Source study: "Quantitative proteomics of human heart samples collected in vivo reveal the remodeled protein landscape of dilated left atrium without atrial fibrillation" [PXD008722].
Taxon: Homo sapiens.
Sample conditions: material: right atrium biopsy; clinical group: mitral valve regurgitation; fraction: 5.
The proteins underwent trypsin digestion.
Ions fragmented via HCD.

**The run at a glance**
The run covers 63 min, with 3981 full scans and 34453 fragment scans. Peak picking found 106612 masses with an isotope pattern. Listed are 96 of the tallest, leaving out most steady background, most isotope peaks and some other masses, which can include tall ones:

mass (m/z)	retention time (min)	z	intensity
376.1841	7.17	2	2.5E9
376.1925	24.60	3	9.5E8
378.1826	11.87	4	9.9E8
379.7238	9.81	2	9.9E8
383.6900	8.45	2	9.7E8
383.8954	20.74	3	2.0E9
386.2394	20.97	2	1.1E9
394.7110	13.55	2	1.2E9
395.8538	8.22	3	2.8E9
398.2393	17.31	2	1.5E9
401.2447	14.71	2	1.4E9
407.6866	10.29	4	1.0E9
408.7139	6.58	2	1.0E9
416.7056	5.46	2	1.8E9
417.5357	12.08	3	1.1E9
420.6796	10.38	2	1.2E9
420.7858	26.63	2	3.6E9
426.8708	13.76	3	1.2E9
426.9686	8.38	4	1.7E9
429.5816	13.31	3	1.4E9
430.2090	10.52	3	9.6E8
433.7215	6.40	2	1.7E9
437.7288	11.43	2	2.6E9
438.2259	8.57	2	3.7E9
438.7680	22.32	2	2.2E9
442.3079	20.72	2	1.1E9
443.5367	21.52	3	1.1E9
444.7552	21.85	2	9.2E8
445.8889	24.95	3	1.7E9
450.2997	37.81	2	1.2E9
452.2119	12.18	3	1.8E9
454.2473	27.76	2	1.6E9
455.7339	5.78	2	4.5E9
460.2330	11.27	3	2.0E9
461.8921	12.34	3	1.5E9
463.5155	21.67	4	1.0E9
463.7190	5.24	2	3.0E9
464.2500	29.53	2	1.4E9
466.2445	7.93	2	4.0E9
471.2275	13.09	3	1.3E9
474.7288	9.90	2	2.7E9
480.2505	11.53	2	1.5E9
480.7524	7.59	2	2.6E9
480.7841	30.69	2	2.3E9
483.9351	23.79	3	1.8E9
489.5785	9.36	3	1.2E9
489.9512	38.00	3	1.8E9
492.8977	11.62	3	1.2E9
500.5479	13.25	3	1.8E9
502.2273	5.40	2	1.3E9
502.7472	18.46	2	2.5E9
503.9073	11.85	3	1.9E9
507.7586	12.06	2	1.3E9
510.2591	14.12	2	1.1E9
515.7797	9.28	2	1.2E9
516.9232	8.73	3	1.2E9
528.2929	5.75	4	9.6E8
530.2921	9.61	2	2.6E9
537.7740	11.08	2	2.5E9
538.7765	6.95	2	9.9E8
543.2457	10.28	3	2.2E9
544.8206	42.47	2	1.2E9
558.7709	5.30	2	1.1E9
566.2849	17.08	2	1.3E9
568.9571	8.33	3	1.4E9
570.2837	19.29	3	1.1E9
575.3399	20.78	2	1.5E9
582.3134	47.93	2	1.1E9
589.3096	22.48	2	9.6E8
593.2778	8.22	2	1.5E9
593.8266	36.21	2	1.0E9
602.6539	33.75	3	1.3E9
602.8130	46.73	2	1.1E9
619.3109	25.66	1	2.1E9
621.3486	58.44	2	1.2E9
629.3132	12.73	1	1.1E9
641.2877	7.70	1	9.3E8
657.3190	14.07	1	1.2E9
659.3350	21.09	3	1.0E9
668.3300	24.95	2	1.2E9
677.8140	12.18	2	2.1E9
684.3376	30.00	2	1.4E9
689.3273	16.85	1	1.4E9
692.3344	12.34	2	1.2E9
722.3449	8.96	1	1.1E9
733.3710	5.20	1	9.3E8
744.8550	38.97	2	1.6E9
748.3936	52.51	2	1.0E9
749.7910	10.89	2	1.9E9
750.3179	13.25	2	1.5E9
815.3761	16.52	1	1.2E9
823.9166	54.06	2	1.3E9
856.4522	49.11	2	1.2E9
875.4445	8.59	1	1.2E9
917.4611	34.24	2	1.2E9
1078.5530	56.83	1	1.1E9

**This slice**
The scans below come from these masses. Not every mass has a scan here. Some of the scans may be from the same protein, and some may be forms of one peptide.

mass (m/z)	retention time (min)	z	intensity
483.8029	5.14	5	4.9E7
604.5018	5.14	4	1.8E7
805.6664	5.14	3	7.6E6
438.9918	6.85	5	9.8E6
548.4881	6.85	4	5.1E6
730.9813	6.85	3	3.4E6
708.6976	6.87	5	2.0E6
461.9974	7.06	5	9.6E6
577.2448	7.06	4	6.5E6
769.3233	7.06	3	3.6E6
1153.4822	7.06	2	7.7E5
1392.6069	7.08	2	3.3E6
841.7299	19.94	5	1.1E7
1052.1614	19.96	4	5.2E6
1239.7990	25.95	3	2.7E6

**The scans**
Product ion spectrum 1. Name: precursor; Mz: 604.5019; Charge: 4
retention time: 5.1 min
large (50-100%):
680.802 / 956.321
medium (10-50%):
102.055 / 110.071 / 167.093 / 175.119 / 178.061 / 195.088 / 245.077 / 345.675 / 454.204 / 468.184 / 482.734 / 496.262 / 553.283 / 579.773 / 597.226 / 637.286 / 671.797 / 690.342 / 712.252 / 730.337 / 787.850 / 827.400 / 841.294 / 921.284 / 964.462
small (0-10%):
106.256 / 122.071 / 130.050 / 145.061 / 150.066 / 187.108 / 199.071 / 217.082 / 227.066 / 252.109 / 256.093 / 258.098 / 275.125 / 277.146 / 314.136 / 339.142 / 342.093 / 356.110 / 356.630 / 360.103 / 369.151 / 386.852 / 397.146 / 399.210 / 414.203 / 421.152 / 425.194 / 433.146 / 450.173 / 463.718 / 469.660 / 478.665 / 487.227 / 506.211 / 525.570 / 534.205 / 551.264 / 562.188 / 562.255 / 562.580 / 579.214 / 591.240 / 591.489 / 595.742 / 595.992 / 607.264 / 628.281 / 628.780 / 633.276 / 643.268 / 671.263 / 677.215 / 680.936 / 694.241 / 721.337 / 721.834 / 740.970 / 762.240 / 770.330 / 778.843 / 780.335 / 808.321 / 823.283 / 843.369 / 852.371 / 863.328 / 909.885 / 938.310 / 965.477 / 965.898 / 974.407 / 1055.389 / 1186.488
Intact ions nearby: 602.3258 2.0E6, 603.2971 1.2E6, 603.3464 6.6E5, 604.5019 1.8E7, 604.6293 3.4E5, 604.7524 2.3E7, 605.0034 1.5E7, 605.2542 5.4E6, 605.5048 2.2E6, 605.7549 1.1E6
Peak annotations: y12(2+) = 680.802, b9 = 956.321, b2 = 195.088, y5 = 553.283, y10(2+) = 579.773, b7 = 712.252, y6 = 690.342, y14(2+) = 787.850, y7 = 827.400, y13(2+) = 730.337, imm H = 110.071, y11(2+) = 637.286, imm E = 102.055, y1 = 175.119, b6 = 597.226, y12-18(2+) = 671.797, y4 = 496.262, y6(2+) = 345.675, ED internal = 245.077, a2 = 167.093, b5 = 468.184, b8 = 841.294, y8 = 964.462, y12(3+) = 454.204, y8(2+) = 482.734, y16(2+) = 909.885, y15(2+) = 852.371, y13(3+) = 487.227, b9-18 = 938.310, b3 = 252.109, VS internal = 187.108, ED-18 internal = 227.066, b7-18 = 694.241, HH internal = 275.125, b9(2+) = 478.665, y9(2+) = 551.264, SE internal = 217.082, y10(3+) = 386.852, y14-18(2+) = 778.843, y7(2+) = 414.203, DED internal = 360.103, b6-18 = 579.214, b10 = 1055.389, y15-18(2+) = 843.369, y14(3+) = 525.570, b8(2+) = 421.152, b4 = 339.142, b8-18 = 823.283, y17(2+) = 974.407, b5-18 = 450.173, y13-18(2+) 13C = 721.834, SDGH internal = 397.146, y13-18(2+) = 721.337, y5(2+) = 277.146, y17-17(2+) = 965.898, b7(2+) = 356.630, y11-17(2+) = 628.780, y11-18(2+) = 628.281, y11(3+) = 425.194, b16(2+) = 863.328, DED-18 internal = 342.093, b9-18(2+) = 469.660, y20(3+) = 740.970, SE-18 internal = 199.071, GS internal = 145.061, y3 = 399.210
Best hit: GHGSEEDEDVSDGHHHHGPSHR, 0.99
From: Sarcoplasmic reticulum histidine-rich calcium-binding protein (HRC, P23327)

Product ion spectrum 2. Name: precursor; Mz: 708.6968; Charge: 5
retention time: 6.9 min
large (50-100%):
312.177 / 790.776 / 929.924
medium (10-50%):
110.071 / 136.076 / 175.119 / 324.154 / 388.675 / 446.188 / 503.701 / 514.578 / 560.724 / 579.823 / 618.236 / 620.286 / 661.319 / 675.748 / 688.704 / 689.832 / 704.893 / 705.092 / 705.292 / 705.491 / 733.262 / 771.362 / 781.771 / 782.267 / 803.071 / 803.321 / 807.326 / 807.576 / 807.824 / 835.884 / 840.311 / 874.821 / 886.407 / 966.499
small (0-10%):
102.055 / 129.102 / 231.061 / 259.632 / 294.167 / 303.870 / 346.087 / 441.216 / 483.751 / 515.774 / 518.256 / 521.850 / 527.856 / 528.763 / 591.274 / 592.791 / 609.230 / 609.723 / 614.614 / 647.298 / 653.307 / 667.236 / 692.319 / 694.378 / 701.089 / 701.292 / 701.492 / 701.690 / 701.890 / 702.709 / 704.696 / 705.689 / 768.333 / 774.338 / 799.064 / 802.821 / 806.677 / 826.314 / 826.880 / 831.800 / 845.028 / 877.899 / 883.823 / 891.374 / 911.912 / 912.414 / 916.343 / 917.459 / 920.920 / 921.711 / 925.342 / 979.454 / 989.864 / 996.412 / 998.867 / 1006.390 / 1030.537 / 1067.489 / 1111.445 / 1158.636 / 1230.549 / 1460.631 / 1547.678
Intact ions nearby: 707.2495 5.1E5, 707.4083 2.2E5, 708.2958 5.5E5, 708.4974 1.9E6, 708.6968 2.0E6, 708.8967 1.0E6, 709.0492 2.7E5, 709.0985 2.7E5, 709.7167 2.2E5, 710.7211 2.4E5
Peak annotations: b13(2+) = 790.776, y2 = 312.177, y15(2+) = 929.924, y12(2+) = 771.362, p-17(5+) 13C2 = 705.292, y14(2+) = 886.407, p-17(5+) 13C = 705.092, y11(2+) = 689.832, p-17(5+) = 704.893, y13(2+) = 835.884, b8(2+) = 503.701, b13-17(2+) = 782.267, b12(2+) = 733.262, b10(2+) = 618.236, b14(2+) = 840.311, b11(2+) = 675.748, p-17(5+) 13C3 = 705.491, y15(3+) = 620.286, b6(2+) = 388.675, y1 = 175.119, b7(2+) = 446.188, b15-18(2+) = 874.821, b9(2+) = 560.724, y10(2+) = 661.319, b13-18(2+) = 781.771, y12(3+) = 514.578, imm H = 110.071, imm Y = 136.076, b5(2+) = 324.154, b2 = 294.167, p-18(5+) = 704.696, b4 = 518.256, b17(2+) = 998.867, y15-18(2+) = 920.920, y9(2+) = 592.791, b15(2+) = 883.823, b16-18(2+) = 925.342, imm E = 102.055, y14(3+) = 591.274, y16(3+) = 653.307, b17-18(2+) = 989.864, y10(3+) = 441.216, b5 = 647.298, DDD internal = 346.087, b8 = 1006.390, y5 = 692.319, y19(3+) = 768.333, y16(2+) = 979.454, b14-17(2+) = 831.800, y14-17(2+) = 877.899, DD internal = 231.061, b4(2+) = 259.632, b11-17(2+) = 667.236, y20(3+) = 806.677, b7 = 891.374, y8(2+) = 528.763, b10-17(2+) = 609.723, y13-18(2+) = 826.880, b10-18(2+) = 609.230
Best hit: HRSHEEDDNDDDDVSTEYGHQAHRHQDHR as its M+2 isotope, 0.99
From: Sarcoplasmic reticulum histidine-rich calcium-binding protein (HRC, P23327)

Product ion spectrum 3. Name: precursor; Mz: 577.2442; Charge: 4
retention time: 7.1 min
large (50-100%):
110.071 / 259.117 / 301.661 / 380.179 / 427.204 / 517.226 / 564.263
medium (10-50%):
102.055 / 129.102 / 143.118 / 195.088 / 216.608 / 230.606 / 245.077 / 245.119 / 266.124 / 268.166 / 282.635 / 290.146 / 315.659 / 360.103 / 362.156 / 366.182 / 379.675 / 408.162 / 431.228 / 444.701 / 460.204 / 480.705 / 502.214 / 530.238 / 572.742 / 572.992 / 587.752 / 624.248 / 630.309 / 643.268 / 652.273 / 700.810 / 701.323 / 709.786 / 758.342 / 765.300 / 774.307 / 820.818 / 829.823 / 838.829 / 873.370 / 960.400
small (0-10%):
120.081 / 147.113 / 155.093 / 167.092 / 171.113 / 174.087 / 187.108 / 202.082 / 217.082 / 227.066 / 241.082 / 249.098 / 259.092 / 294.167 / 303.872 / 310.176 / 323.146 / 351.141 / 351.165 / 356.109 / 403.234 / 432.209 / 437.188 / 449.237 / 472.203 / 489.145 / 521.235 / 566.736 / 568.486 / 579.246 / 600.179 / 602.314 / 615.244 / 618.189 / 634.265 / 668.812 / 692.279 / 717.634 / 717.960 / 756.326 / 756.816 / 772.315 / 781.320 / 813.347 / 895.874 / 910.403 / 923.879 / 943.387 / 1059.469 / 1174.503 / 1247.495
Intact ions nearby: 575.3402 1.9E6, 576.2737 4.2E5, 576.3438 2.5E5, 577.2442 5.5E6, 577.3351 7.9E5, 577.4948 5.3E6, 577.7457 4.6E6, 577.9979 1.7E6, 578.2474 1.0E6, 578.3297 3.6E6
Peak annotations: imm H = 110.071, b5(2+) = 259.117, b5 = 517.226, b7(2+) = 380.179, y4 = 564.263, y3 = 427.204, y14(2+) = 838.829, b4(2+) = 230.606, y12(2+) = 709.786, y6(2+) = 379.675, y6 = 758.342, y9(2+) = 530.238, y13(2+) = 774.307, b6(2+) = 315.659, y10(2+) = 587.752, b11(2+) = 624.248, y11(2+) = 652.273, y14-18(2+) = 829.823, y8(2+) = 480.705, y8 = 960.400, b9(2+) = 502.214, p-17(4+) = 572.992, b8(2+) = 444.701, GI-28 internal = 143.118, y11-18(2+) = 643.268, ED internal = 245.077, p-18(4+) = 572.742, b4 = 460.204, y13-18(2+) = 765.300, b2 = 266.124, y2 = 290.146, b6 = 630.309, imm E = 102.055, y5 = 701.323, HHR internal = 431.228, DED internal = 360.103, y7 = 873.370, GH internal = 195.088, y4(2+) = 282.635, y5(2+) = 351.165, y9 = 1059.469, b11-18(2+) = 615.244, a4 = 432.209, y7(2+) = 437.188, b3 = 323.146, a6 = 602.314, y16(2+) = 923.879, y9-18(2+) = 521.235, GI internal = 171.113, EE-18 internal = 241.082, y10 = 1174.503, b10(2+) = 566.736, b11 = 1247.495, EDED internal = 489.145, HR internal = 294.167, b2-17 = 249.098, ED-28 internal = 217.082, VS internal = 187.108, ED-18 internal = 227.066, EE internal = 259.092, GH-28 internal = 167.092
Best hit: HQGHGIEEDEDVSDGHHHRD, 0.99
From: Sarcoplasmic reticulum histidine-rich calcium-binding protein (HRC, P23327)

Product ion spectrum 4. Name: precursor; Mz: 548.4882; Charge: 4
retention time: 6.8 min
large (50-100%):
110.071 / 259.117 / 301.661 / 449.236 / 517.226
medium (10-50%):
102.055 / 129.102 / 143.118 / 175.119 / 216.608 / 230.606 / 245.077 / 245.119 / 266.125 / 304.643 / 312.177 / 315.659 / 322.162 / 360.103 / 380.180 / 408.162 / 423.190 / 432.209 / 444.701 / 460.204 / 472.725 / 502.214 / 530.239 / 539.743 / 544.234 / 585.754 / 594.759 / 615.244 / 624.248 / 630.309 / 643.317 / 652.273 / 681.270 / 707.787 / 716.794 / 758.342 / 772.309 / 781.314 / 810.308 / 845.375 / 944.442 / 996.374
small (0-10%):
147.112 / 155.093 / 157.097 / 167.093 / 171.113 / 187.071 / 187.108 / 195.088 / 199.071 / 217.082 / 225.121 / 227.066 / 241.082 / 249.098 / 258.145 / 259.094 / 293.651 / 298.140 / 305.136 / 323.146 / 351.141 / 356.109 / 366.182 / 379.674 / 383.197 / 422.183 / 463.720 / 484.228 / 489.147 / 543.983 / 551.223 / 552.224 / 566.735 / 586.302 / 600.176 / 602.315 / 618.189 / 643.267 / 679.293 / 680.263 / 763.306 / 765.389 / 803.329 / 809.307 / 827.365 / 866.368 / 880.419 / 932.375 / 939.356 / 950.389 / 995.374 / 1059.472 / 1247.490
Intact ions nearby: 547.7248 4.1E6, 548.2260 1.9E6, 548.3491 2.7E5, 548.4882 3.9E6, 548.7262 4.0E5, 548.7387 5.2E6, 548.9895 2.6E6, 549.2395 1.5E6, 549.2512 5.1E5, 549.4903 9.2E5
Against scan 3, this peptide measures about 115.02 Da lighter. The peaks in common include scan 3's b6, b6(2+), b7(2+), b8(2+), b9(2+), b10(2+), b11 and b11(2+). Moved by the same mass, divided by the ion's charge: that scan's y2 to 175.119 (y1 here), y3 to 312.177 (y2 here), y4 to 449.236 (y3 here), y4(2+) to 225.121 (y3(2+) here), y5(2+) to 293.651 (y4(2+) here).
Peak annotations: imm H = 110.071, b5(2+) = 259.117, b5 = 517.226, y3 = 449.236, y2 = 312.177, b4(2+) = 230.606, y1 = 175.119, y7 = 845.375, b11(2+) = 624.248, b7(2+) = 380.180, y5 = 643.317, y3-17(2+) = 216.608, y8(2+) = 472.725, y7(2+) = 423.190, y13(2+) = 781.314, y5(2+) = 322.162, y11(2+) = 652.273, b6(2+) = 315.659, imm E = 102.055, y13-18(2+) = 772.309, y10(2+) = 594.759, b6 = 630.309, y12(2+) = 716.794, b9(2+) = 502.214, y12-18(2+) = 707.787, y6 = 758.342, GI-28 internal = 143.118, ED internal = 245.077, y9(2+) = 530.239, b8(2+) = 444.701, DED internal = 360.103, b4 = 460.204, b2 = 266.125, b11-18(2+) = 615.244, y10-18(2+) = 585.754, p-17(4+) = 544.234, y3-17 = 432.209, y8 = 944.442, EE-18 internal = 241.082, GH internal = 195.088, p-18(4+) = 543.983, y4(2+) = 293.651, b3 = 323.146, EE internal = 259.094, b10(2+) = 566.735, y9 = 1059.472, a6 = 602.315, y6(2+) = 379.674, ED-18 internal = 227.066, y3(2+) = 225.121, y8-18(2+) = 463.720, VS internal = 187.108, ED-28 internal = 217.082, b15(2+) = 803.329, b2-17 = 249.098, y15(2+) = 866.368, GH-28 internal = 167.093, EDED internal = 489.147, b11 = 1247.490, y11-18(2+) = 643.267, GI internal = 171.113, b3-18 = 305.136, y7-18 = 827.365
Best hit: HQGHGIEEDEDVSDGHHHR, 0.99
From: Sarcoplasmic reticulum histidine-rich calcium-binding protein (HRC, P23327)

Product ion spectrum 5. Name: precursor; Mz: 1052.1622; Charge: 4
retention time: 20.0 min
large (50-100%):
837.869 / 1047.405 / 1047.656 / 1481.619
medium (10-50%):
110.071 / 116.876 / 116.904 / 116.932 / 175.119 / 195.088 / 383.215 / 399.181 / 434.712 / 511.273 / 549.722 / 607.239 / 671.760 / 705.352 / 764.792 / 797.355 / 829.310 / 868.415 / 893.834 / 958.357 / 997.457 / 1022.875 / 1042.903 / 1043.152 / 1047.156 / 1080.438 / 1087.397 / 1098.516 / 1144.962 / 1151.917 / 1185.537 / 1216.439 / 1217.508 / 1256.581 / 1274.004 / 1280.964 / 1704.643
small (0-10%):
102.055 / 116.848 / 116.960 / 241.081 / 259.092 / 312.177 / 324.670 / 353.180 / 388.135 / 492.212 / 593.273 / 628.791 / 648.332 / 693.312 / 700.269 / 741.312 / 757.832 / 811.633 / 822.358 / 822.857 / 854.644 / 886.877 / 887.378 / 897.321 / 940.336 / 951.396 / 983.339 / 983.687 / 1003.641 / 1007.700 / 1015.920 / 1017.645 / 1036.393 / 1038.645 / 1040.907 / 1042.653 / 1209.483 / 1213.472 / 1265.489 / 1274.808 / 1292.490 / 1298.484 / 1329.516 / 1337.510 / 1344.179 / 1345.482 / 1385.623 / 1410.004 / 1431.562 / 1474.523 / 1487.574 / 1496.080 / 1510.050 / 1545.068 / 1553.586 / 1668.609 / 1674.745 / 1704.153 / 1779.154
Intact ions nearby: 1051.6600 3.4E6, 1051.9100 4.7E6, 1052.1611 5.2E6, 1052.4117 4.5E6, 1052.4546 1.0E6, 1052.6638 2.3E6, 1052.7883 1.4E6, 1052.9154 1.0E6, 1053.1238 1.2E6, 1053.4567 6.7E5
Peak annotations: p-17(4+) = 1047.405, p-17(4+) 13C = 1047.656, b11(2+) = 607.239, p-18(4+) = 1047.156, b7(2+) = 399.181, y6 = 705.352, b12(2+) = 671.760, y7 = 868.415, b15(2+) = 829.310, y10 = 1185.537, b14(2+) = 764.792, b10(2+) = 549.722, b16(2+) = 893.834, y1 = 175.119, b17(2+) = 958.357, imm H = 110.071, b7 = 797.355, y4 = 511.273, y3 = 383.215, y21(2+) = 1274.004, b18(2+) = 1022.875, b2 = 195.088, b21(2+) = 1216.439, y8 = 997.457, y9 = 1098.516, b19(2+) = 1087.397, y19(2+) = 1144.962, y18(2+) = 1080.438, b20(2+) = 1151.917, y7(2+) = 434.712, y11 = 1256.581, b22(2+) = 1280.964, b23(2+) = 1345.482, y10(2+) = 593.273, y2 = 312.177, y24(2+) = 1431.562, y20(2+) = 1209.483, EE internal = 259.092, y5 = 648.332, b9(2+) = 492.212, y11(2+) = 628.791, y25(2+) = 1496.080, y17(2+) = 1015.920, y16(2+) = 951.396, b24(2+) = 1410.004, b25(2+) = 1474.523, b13(2+) = 700.269, y21-17(2+) = 1265.489, imm E = 102.055, y15(2+) 13C = 887.378, y5(2+) = 324.670, y6(2+) = 353.180, y22-18(2+) = 1329.516, y13(2+) = 757.832, b11 = 1213.472, y25-17(2+) = 1487.574, y12 = 1385.623, EE-18 internal = 241.081, b26(2+) = 1510.050, y14(2+) 13C = 822.857, EEE internal = 388.135, b24(3+) = 940.336, y15(2+) = 886.877, b23(3+) = 897.321, b29(2+) = 1668.609, y12(2+) = 693.312, y14(2+) = 822.358
Best hit: HGHRGHDGEDDEGEEEEEEEEEEEEASTEYGHQAHR as its M+2 isotope, 0.99
From: Sarcoplasmic reticulum histidine-rich calcium-binding protein (HRC, P23327)

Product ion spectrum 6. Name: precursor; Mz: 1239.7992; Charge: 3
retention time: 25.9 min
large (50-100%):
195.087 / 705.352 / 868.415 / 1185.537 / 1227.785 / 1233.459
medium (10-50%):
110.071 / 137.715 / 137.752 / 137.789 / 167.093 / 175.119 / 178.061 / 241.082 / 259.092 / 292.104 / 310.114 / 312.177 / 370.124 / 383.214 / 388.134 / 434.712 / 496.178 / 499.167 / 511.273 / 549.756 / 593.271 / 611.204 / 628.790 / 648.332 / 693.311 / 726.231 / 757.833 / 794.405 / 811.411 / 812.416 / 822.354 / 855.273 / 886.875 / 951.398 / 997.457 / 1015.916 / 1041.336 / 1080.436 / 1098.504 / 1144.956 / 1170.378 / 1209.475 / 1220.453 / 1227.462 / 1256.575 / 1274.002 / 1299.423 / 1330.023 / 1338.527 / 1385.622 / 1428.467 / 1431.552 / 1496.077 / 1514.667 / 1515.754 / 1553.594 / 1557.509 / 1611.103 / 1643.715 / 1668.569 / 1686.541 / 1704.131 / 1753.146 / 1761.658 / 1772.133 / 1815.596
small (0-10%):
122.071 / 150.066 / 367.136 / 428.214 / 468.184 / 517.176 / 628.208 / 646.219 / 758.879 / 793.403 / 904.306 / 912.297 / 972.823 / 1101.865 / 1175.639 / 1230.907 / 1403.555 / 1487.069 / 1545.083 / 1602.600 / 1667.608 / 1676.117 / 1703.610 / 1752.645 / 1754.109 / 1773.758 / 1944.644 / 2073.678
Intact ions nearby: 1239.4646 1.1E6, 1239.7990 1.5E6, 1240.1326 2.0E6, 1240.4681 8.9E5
Peak annotations: b2 = 195.087, p-18(3+) = 1233.459, y10 = 1185.537, y6 = 705.352, y7 = 868.415, y11 = 1256.575, y1 = 175.119, y30(2+) = 1761.658, b8 = 855.273, b3 = 310.114, y9 = 1098.504, y29(2+) = 1704.131, y4 = 511.273, b7 = 726.231, y24(2+) = 1431.552, y3 = 383.214, b10 = 1041.336, y25(2+) = 1496.077, y8 = 997.457, b6 = 611.204, b5 = 496.178, y11(2+) = 628.790, EE internal = 259.092, y12 = 1385.622, b11 = 1170.378, a2 = 167.093, y2 = 312.177, y10(2+) = 593.271, y26(2+) = 1553.594, b12 = 1299.423, y12(2+) = 693.311, b13 = 1428.467, y30-17(2+) = 1753.146, y27(2+) = 1611.103, y7(2+) = 434.712, y13(2+) = 757.833, y5 = 648.332, y22(2+) = 1338.527, y20(2+) = 1209.475, b14 = 1557.509, EEE internal = 388.134, b16 = 1815.596, b15 = 1686.541, y13 = 1514.667, y21(2+) = 1274.002, EEE-18 internal = 370.124, y17(2+) = 1015.916, y14(2+) = 822.354, b3-18 = 292.104, y15(2+) = 886.875, y18(2+) = 1080.436, y14 = 1643.715, y31(3+) = 1220.453, y16(2+) = 951.398, imm H = 110.071, EE-18 internal = 241.082, y9(2+) = 549.756, y19(2+) = 1144.956, EEEE internal = 517.176, b17 = 1944.644, y25-18(2+) = 1487.069, y27-17(2+) = 1602.600, b4 = 367.136, b21(2+) = 1230.907, b19(2+) = 1101.865, b9 = 912.297, b18 = 2073.678, y26-17(2+) = 1545.083, y30-18(2+) = 1752.645, b17(2+) = 972.823, a5 = 468.184
Best hit: GHDGEDDEGEEEEEEEEEEEEASTEYGHQAHR as its M+1 isotope, 0.99
From: Sarcoplasmic reticulum histidine-rich calcium-binding protein (HRC, P23327)

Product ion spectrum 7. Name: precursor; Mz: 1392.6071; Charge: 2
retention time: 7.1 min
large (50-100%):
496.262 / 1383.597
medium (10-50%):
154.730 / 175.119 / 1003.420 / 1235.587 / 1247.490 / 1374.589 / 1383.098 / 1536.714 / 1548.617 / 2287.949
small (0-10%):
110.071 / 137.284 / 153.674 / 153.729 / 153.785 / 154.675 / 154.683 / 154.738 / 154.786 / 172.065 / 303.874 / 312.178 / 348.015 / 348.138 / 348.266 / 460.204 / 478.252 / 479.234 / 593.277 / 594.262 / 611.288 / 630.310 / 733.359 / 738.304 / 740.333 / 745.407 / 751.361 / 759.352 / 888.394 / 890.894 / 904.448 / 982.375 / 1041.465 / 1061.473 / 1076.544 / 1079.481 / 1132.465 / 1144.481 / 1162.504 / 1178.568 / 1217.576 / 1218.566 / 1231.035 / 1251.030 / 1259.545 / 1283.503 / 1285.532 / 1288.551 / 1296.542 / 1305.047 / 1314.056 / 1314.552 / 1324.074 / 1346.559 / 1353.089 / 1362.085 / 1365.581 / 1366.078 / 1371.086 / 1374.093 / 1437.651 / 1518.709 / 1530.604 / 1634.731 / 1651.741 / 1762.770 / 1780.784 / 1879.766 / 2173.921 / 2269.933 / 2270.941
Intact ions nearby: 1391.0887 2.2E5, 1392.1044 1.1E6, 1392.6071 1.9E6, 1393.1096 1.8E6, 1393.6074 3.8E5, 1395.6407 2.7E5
Peak annotations: y4 = 496.262, p-17(2+) = 1383.597, y10 = 1235.587, b14 = 1548.617, p-18(2+) = 1383.098, b11 = 1247.490, b9 = 1003.420, b20 = 2287.949, y1 = 175.119, y13 = 1536.714, y15 = 1780.784, y22(2+) = 1259.545, b7 = 759.352, b8 = 888.394, y5 = 611.288, b23(2+) = 1305.047, y10-17 = 1218.566, b10 = 1132.465, y13-18 = 1518.709, b14-18 = 1530.604, y15-18 = 1762.770, y4-17 = 479.234, y4-18 = 478.252, b20-18 13C = 2270.941, b6 = 630.310, y10-18 = 1217.576, y7 = 904.448, b12 = 1346.559, y2 = 312.178, y14 = 1651.741, y22-17(2+) = 1251.030, b23-17(2+) = 1296.542, b4 = 460.204, b20(2+) = 1144.481, y21(2+) = 1231.035, y5-18 = 593.277, y15(2+) = 890.894, b20-18 = 2269.933, b17 = 1879.766, y5-17 = 594.262, y12 = 1437.651, y20(2+) = 1162.504, y9 = 1178.568, imm H = 110.071
Best hit: HQGHGIEEDEDVSDGHHHRDPSHR as its M+1 isotope, 0.99
From: Sarcoplasmic reticulum histidine-rich calcium-binding protein (HRC, P23327)

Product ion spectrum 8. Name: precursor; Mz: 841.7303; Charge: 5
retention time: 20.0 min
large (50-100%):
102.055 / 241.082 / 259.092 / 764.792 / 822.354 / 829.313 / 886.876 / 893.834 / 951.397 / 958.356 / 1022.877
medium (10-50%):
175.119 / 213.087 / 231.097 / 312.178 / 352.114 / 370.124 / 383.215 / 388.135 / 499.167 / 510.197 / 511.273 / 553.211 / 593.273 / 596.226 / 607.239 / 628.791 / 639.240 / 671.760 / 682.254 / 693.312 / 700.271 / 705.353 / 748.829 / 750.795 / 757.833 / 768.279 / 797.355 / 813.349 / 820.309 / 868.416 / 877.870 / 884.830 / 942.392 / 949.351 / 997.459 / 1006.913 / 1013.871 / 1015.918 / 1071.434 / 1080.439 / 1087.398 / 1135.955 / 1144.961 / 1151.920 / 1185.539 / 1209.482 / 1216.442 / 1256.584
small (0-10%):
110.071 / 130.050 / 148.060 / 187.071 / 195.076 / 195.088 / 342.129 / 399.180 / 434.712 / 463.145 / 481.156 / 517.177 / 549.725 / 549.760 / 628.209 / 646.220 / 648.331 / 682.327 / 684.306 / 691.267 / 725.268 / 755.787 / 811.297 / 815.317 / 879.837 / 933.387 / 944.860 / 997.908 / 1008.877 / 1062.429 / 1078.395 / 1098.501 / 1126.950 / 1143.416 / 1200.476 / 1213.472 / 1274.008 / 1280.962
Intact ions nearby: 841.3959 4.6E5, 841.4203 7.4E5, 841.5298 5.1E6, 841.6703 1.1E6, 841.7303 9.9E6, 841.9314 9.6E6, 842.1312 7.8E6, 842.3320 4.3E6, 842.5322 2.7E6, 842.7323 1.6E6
Peak annotations: imm E = 102.055, b15(2+) = 829.313, b14(2+) = 764.792, b16(2+) = 893.834, EE internal = 259.092, b17(2+) = 958.356, EE-18 internal = 241.082, y15(2+) = 886.876, b18(2+) = 1022.877, y16(2+) = 951.397, y14(2+) = 822.354, y13(2+) = 757.833, y17(2+) = 1015.918, y18(2+) = 1080.439, y11(2+) = 628.791, b13(2+) = 700.271, EEE-18 internal = 370.124, b12(2+) = 671.760, y12(2+) = 693.312, b19(2+) = 1087.398, b11(2+) = 607.239, y10(2+) = 593.273, y19(2+) = 1144.961, EEE internal = 388.135, y6 = 705.353, b20(2+) = 1151.920, y7 = 868.416, b7 = 797.355, y1 = 175.119, y16-18(2+) = 942.392, y14-18(2+) = 813.349, y15-18(2+) = 877.870, b16(3+) = 596.226, y20(2+) = 1209.482, y17-18(2+) = 1006.913, y10 = 1185.539, y18-18(2+) = 1071.434, b17(3+) = 639.240, y3 = 383.215, TE internal = 231.097, b15(3+) = 553.211, y4 = 511.273, b18(3+) = 682.254, b21(2+) = 1216.442, TE-18 internal = 213.087, y19-18(2+) = 1135.955, y8 = 997.459, y2 = 312.178, y13-18(2+) = 748.829, b16-18(2+) = 884.830, b17-18(2+) = 949.351, b18-18(2+) = 1013.871, y11 = 1256.584, b15-18(2+) = 820.309, b20(3+) = 768.279, b14(3+) = 510.197, EEEE internal = 517.177, b14-18(2+) = 755.787, y5 = 648.331, y12-18(2+) = 684.306, b10(2+) = 549.725, b19(3+) = 725.268, y9 = 1098.501, y20-18(2+) = 1200.476, b19-18(2+) = 1078.395, b21(3+) = 811.297, b2 = 195.088, imm H = 110.071, b11 = 1213.472, GE internal = 187.071, y9(2+) = 549.760, b22(2+) = 1280.962, b13-18(2+) = 691.267, b20-17(2+) = 1143.416, b7(2+) = 399.180, y7(2+) = 434.712, y21(2+) = 1274.008, b6 = 682.327
Best hit: HGHRGHDGEDDEGEEEEEEEEEEEEASTEYGHQAHR as its M+1 isotope, 0.99
From: Sarcoplasmic reticulum histidine-rich calcium-binding protein (HRC, P23327)

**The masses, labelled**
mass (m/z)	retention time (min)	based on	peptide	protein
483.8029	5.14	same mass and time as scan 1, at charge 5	GHGSEEDEDVSDGHHHHGPSHR	HRC
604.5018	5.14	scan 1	GHGSEEDEDVSDGHHHHGPSHR	HRC
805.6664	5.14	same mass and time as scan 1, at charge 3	GHGSEEDEDVSDGHHHHGPSHR	HRC
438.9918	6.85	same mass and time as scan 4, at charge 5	HQGHGIEEDEDVSDGHHHR	HRC
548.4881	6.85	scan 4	HQGHGIEEDEDVSDGHHHR	HRC
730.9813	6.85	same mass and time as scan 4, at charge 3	HQGHGIEEDEDVSDGHHHR	HRC
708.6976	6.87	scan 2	HRSHEEDDNDDDDVSTEYGHQAHRHQDHR as its M+2 isotope	HRC
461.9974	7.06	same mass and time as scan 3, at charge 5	HQGHGIEEDEDVSDGHHHRD	HRC
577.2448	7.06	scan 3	HQGHGIEEDEDVSDGHHHRD	HRC
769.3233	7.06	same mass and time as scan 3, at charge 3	HQGHGIEEDEDVSDGHHHRD	HRC
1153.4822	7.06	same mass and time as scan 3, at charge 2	HQGHGIEEDEDVSDGHHHRD	HRC
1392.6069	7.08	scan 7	HQGHGIEEDEDVSDGHHHRDPSHR as its M+1 isotope	HRC
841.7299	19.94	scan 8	HGHRGHDGEDDEGEEEEEEEEEEEEASTEYGHQAHR as its M+1 isotope	HRC
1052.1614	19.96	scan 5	HGHRGHDGEDDEGEEEEEEEEEEEEASTEYGHQAHR as its M+2 isotope	HRC
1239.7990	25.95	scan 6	GHDGEDDEGEEEEEEEEEEEEASTEYGHQAHR as its M+1 isotope	HRC

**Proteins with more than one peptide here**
- Scans 1, 2, 3, 4, 5, 6, 7 and 8: 7 peptides of Sarcoplasmic reticulum histidine-rich calcium-binding protein (HRC, P23327). These scans cover residues 180-215, 218-239 and 273-325 of its 699 residues.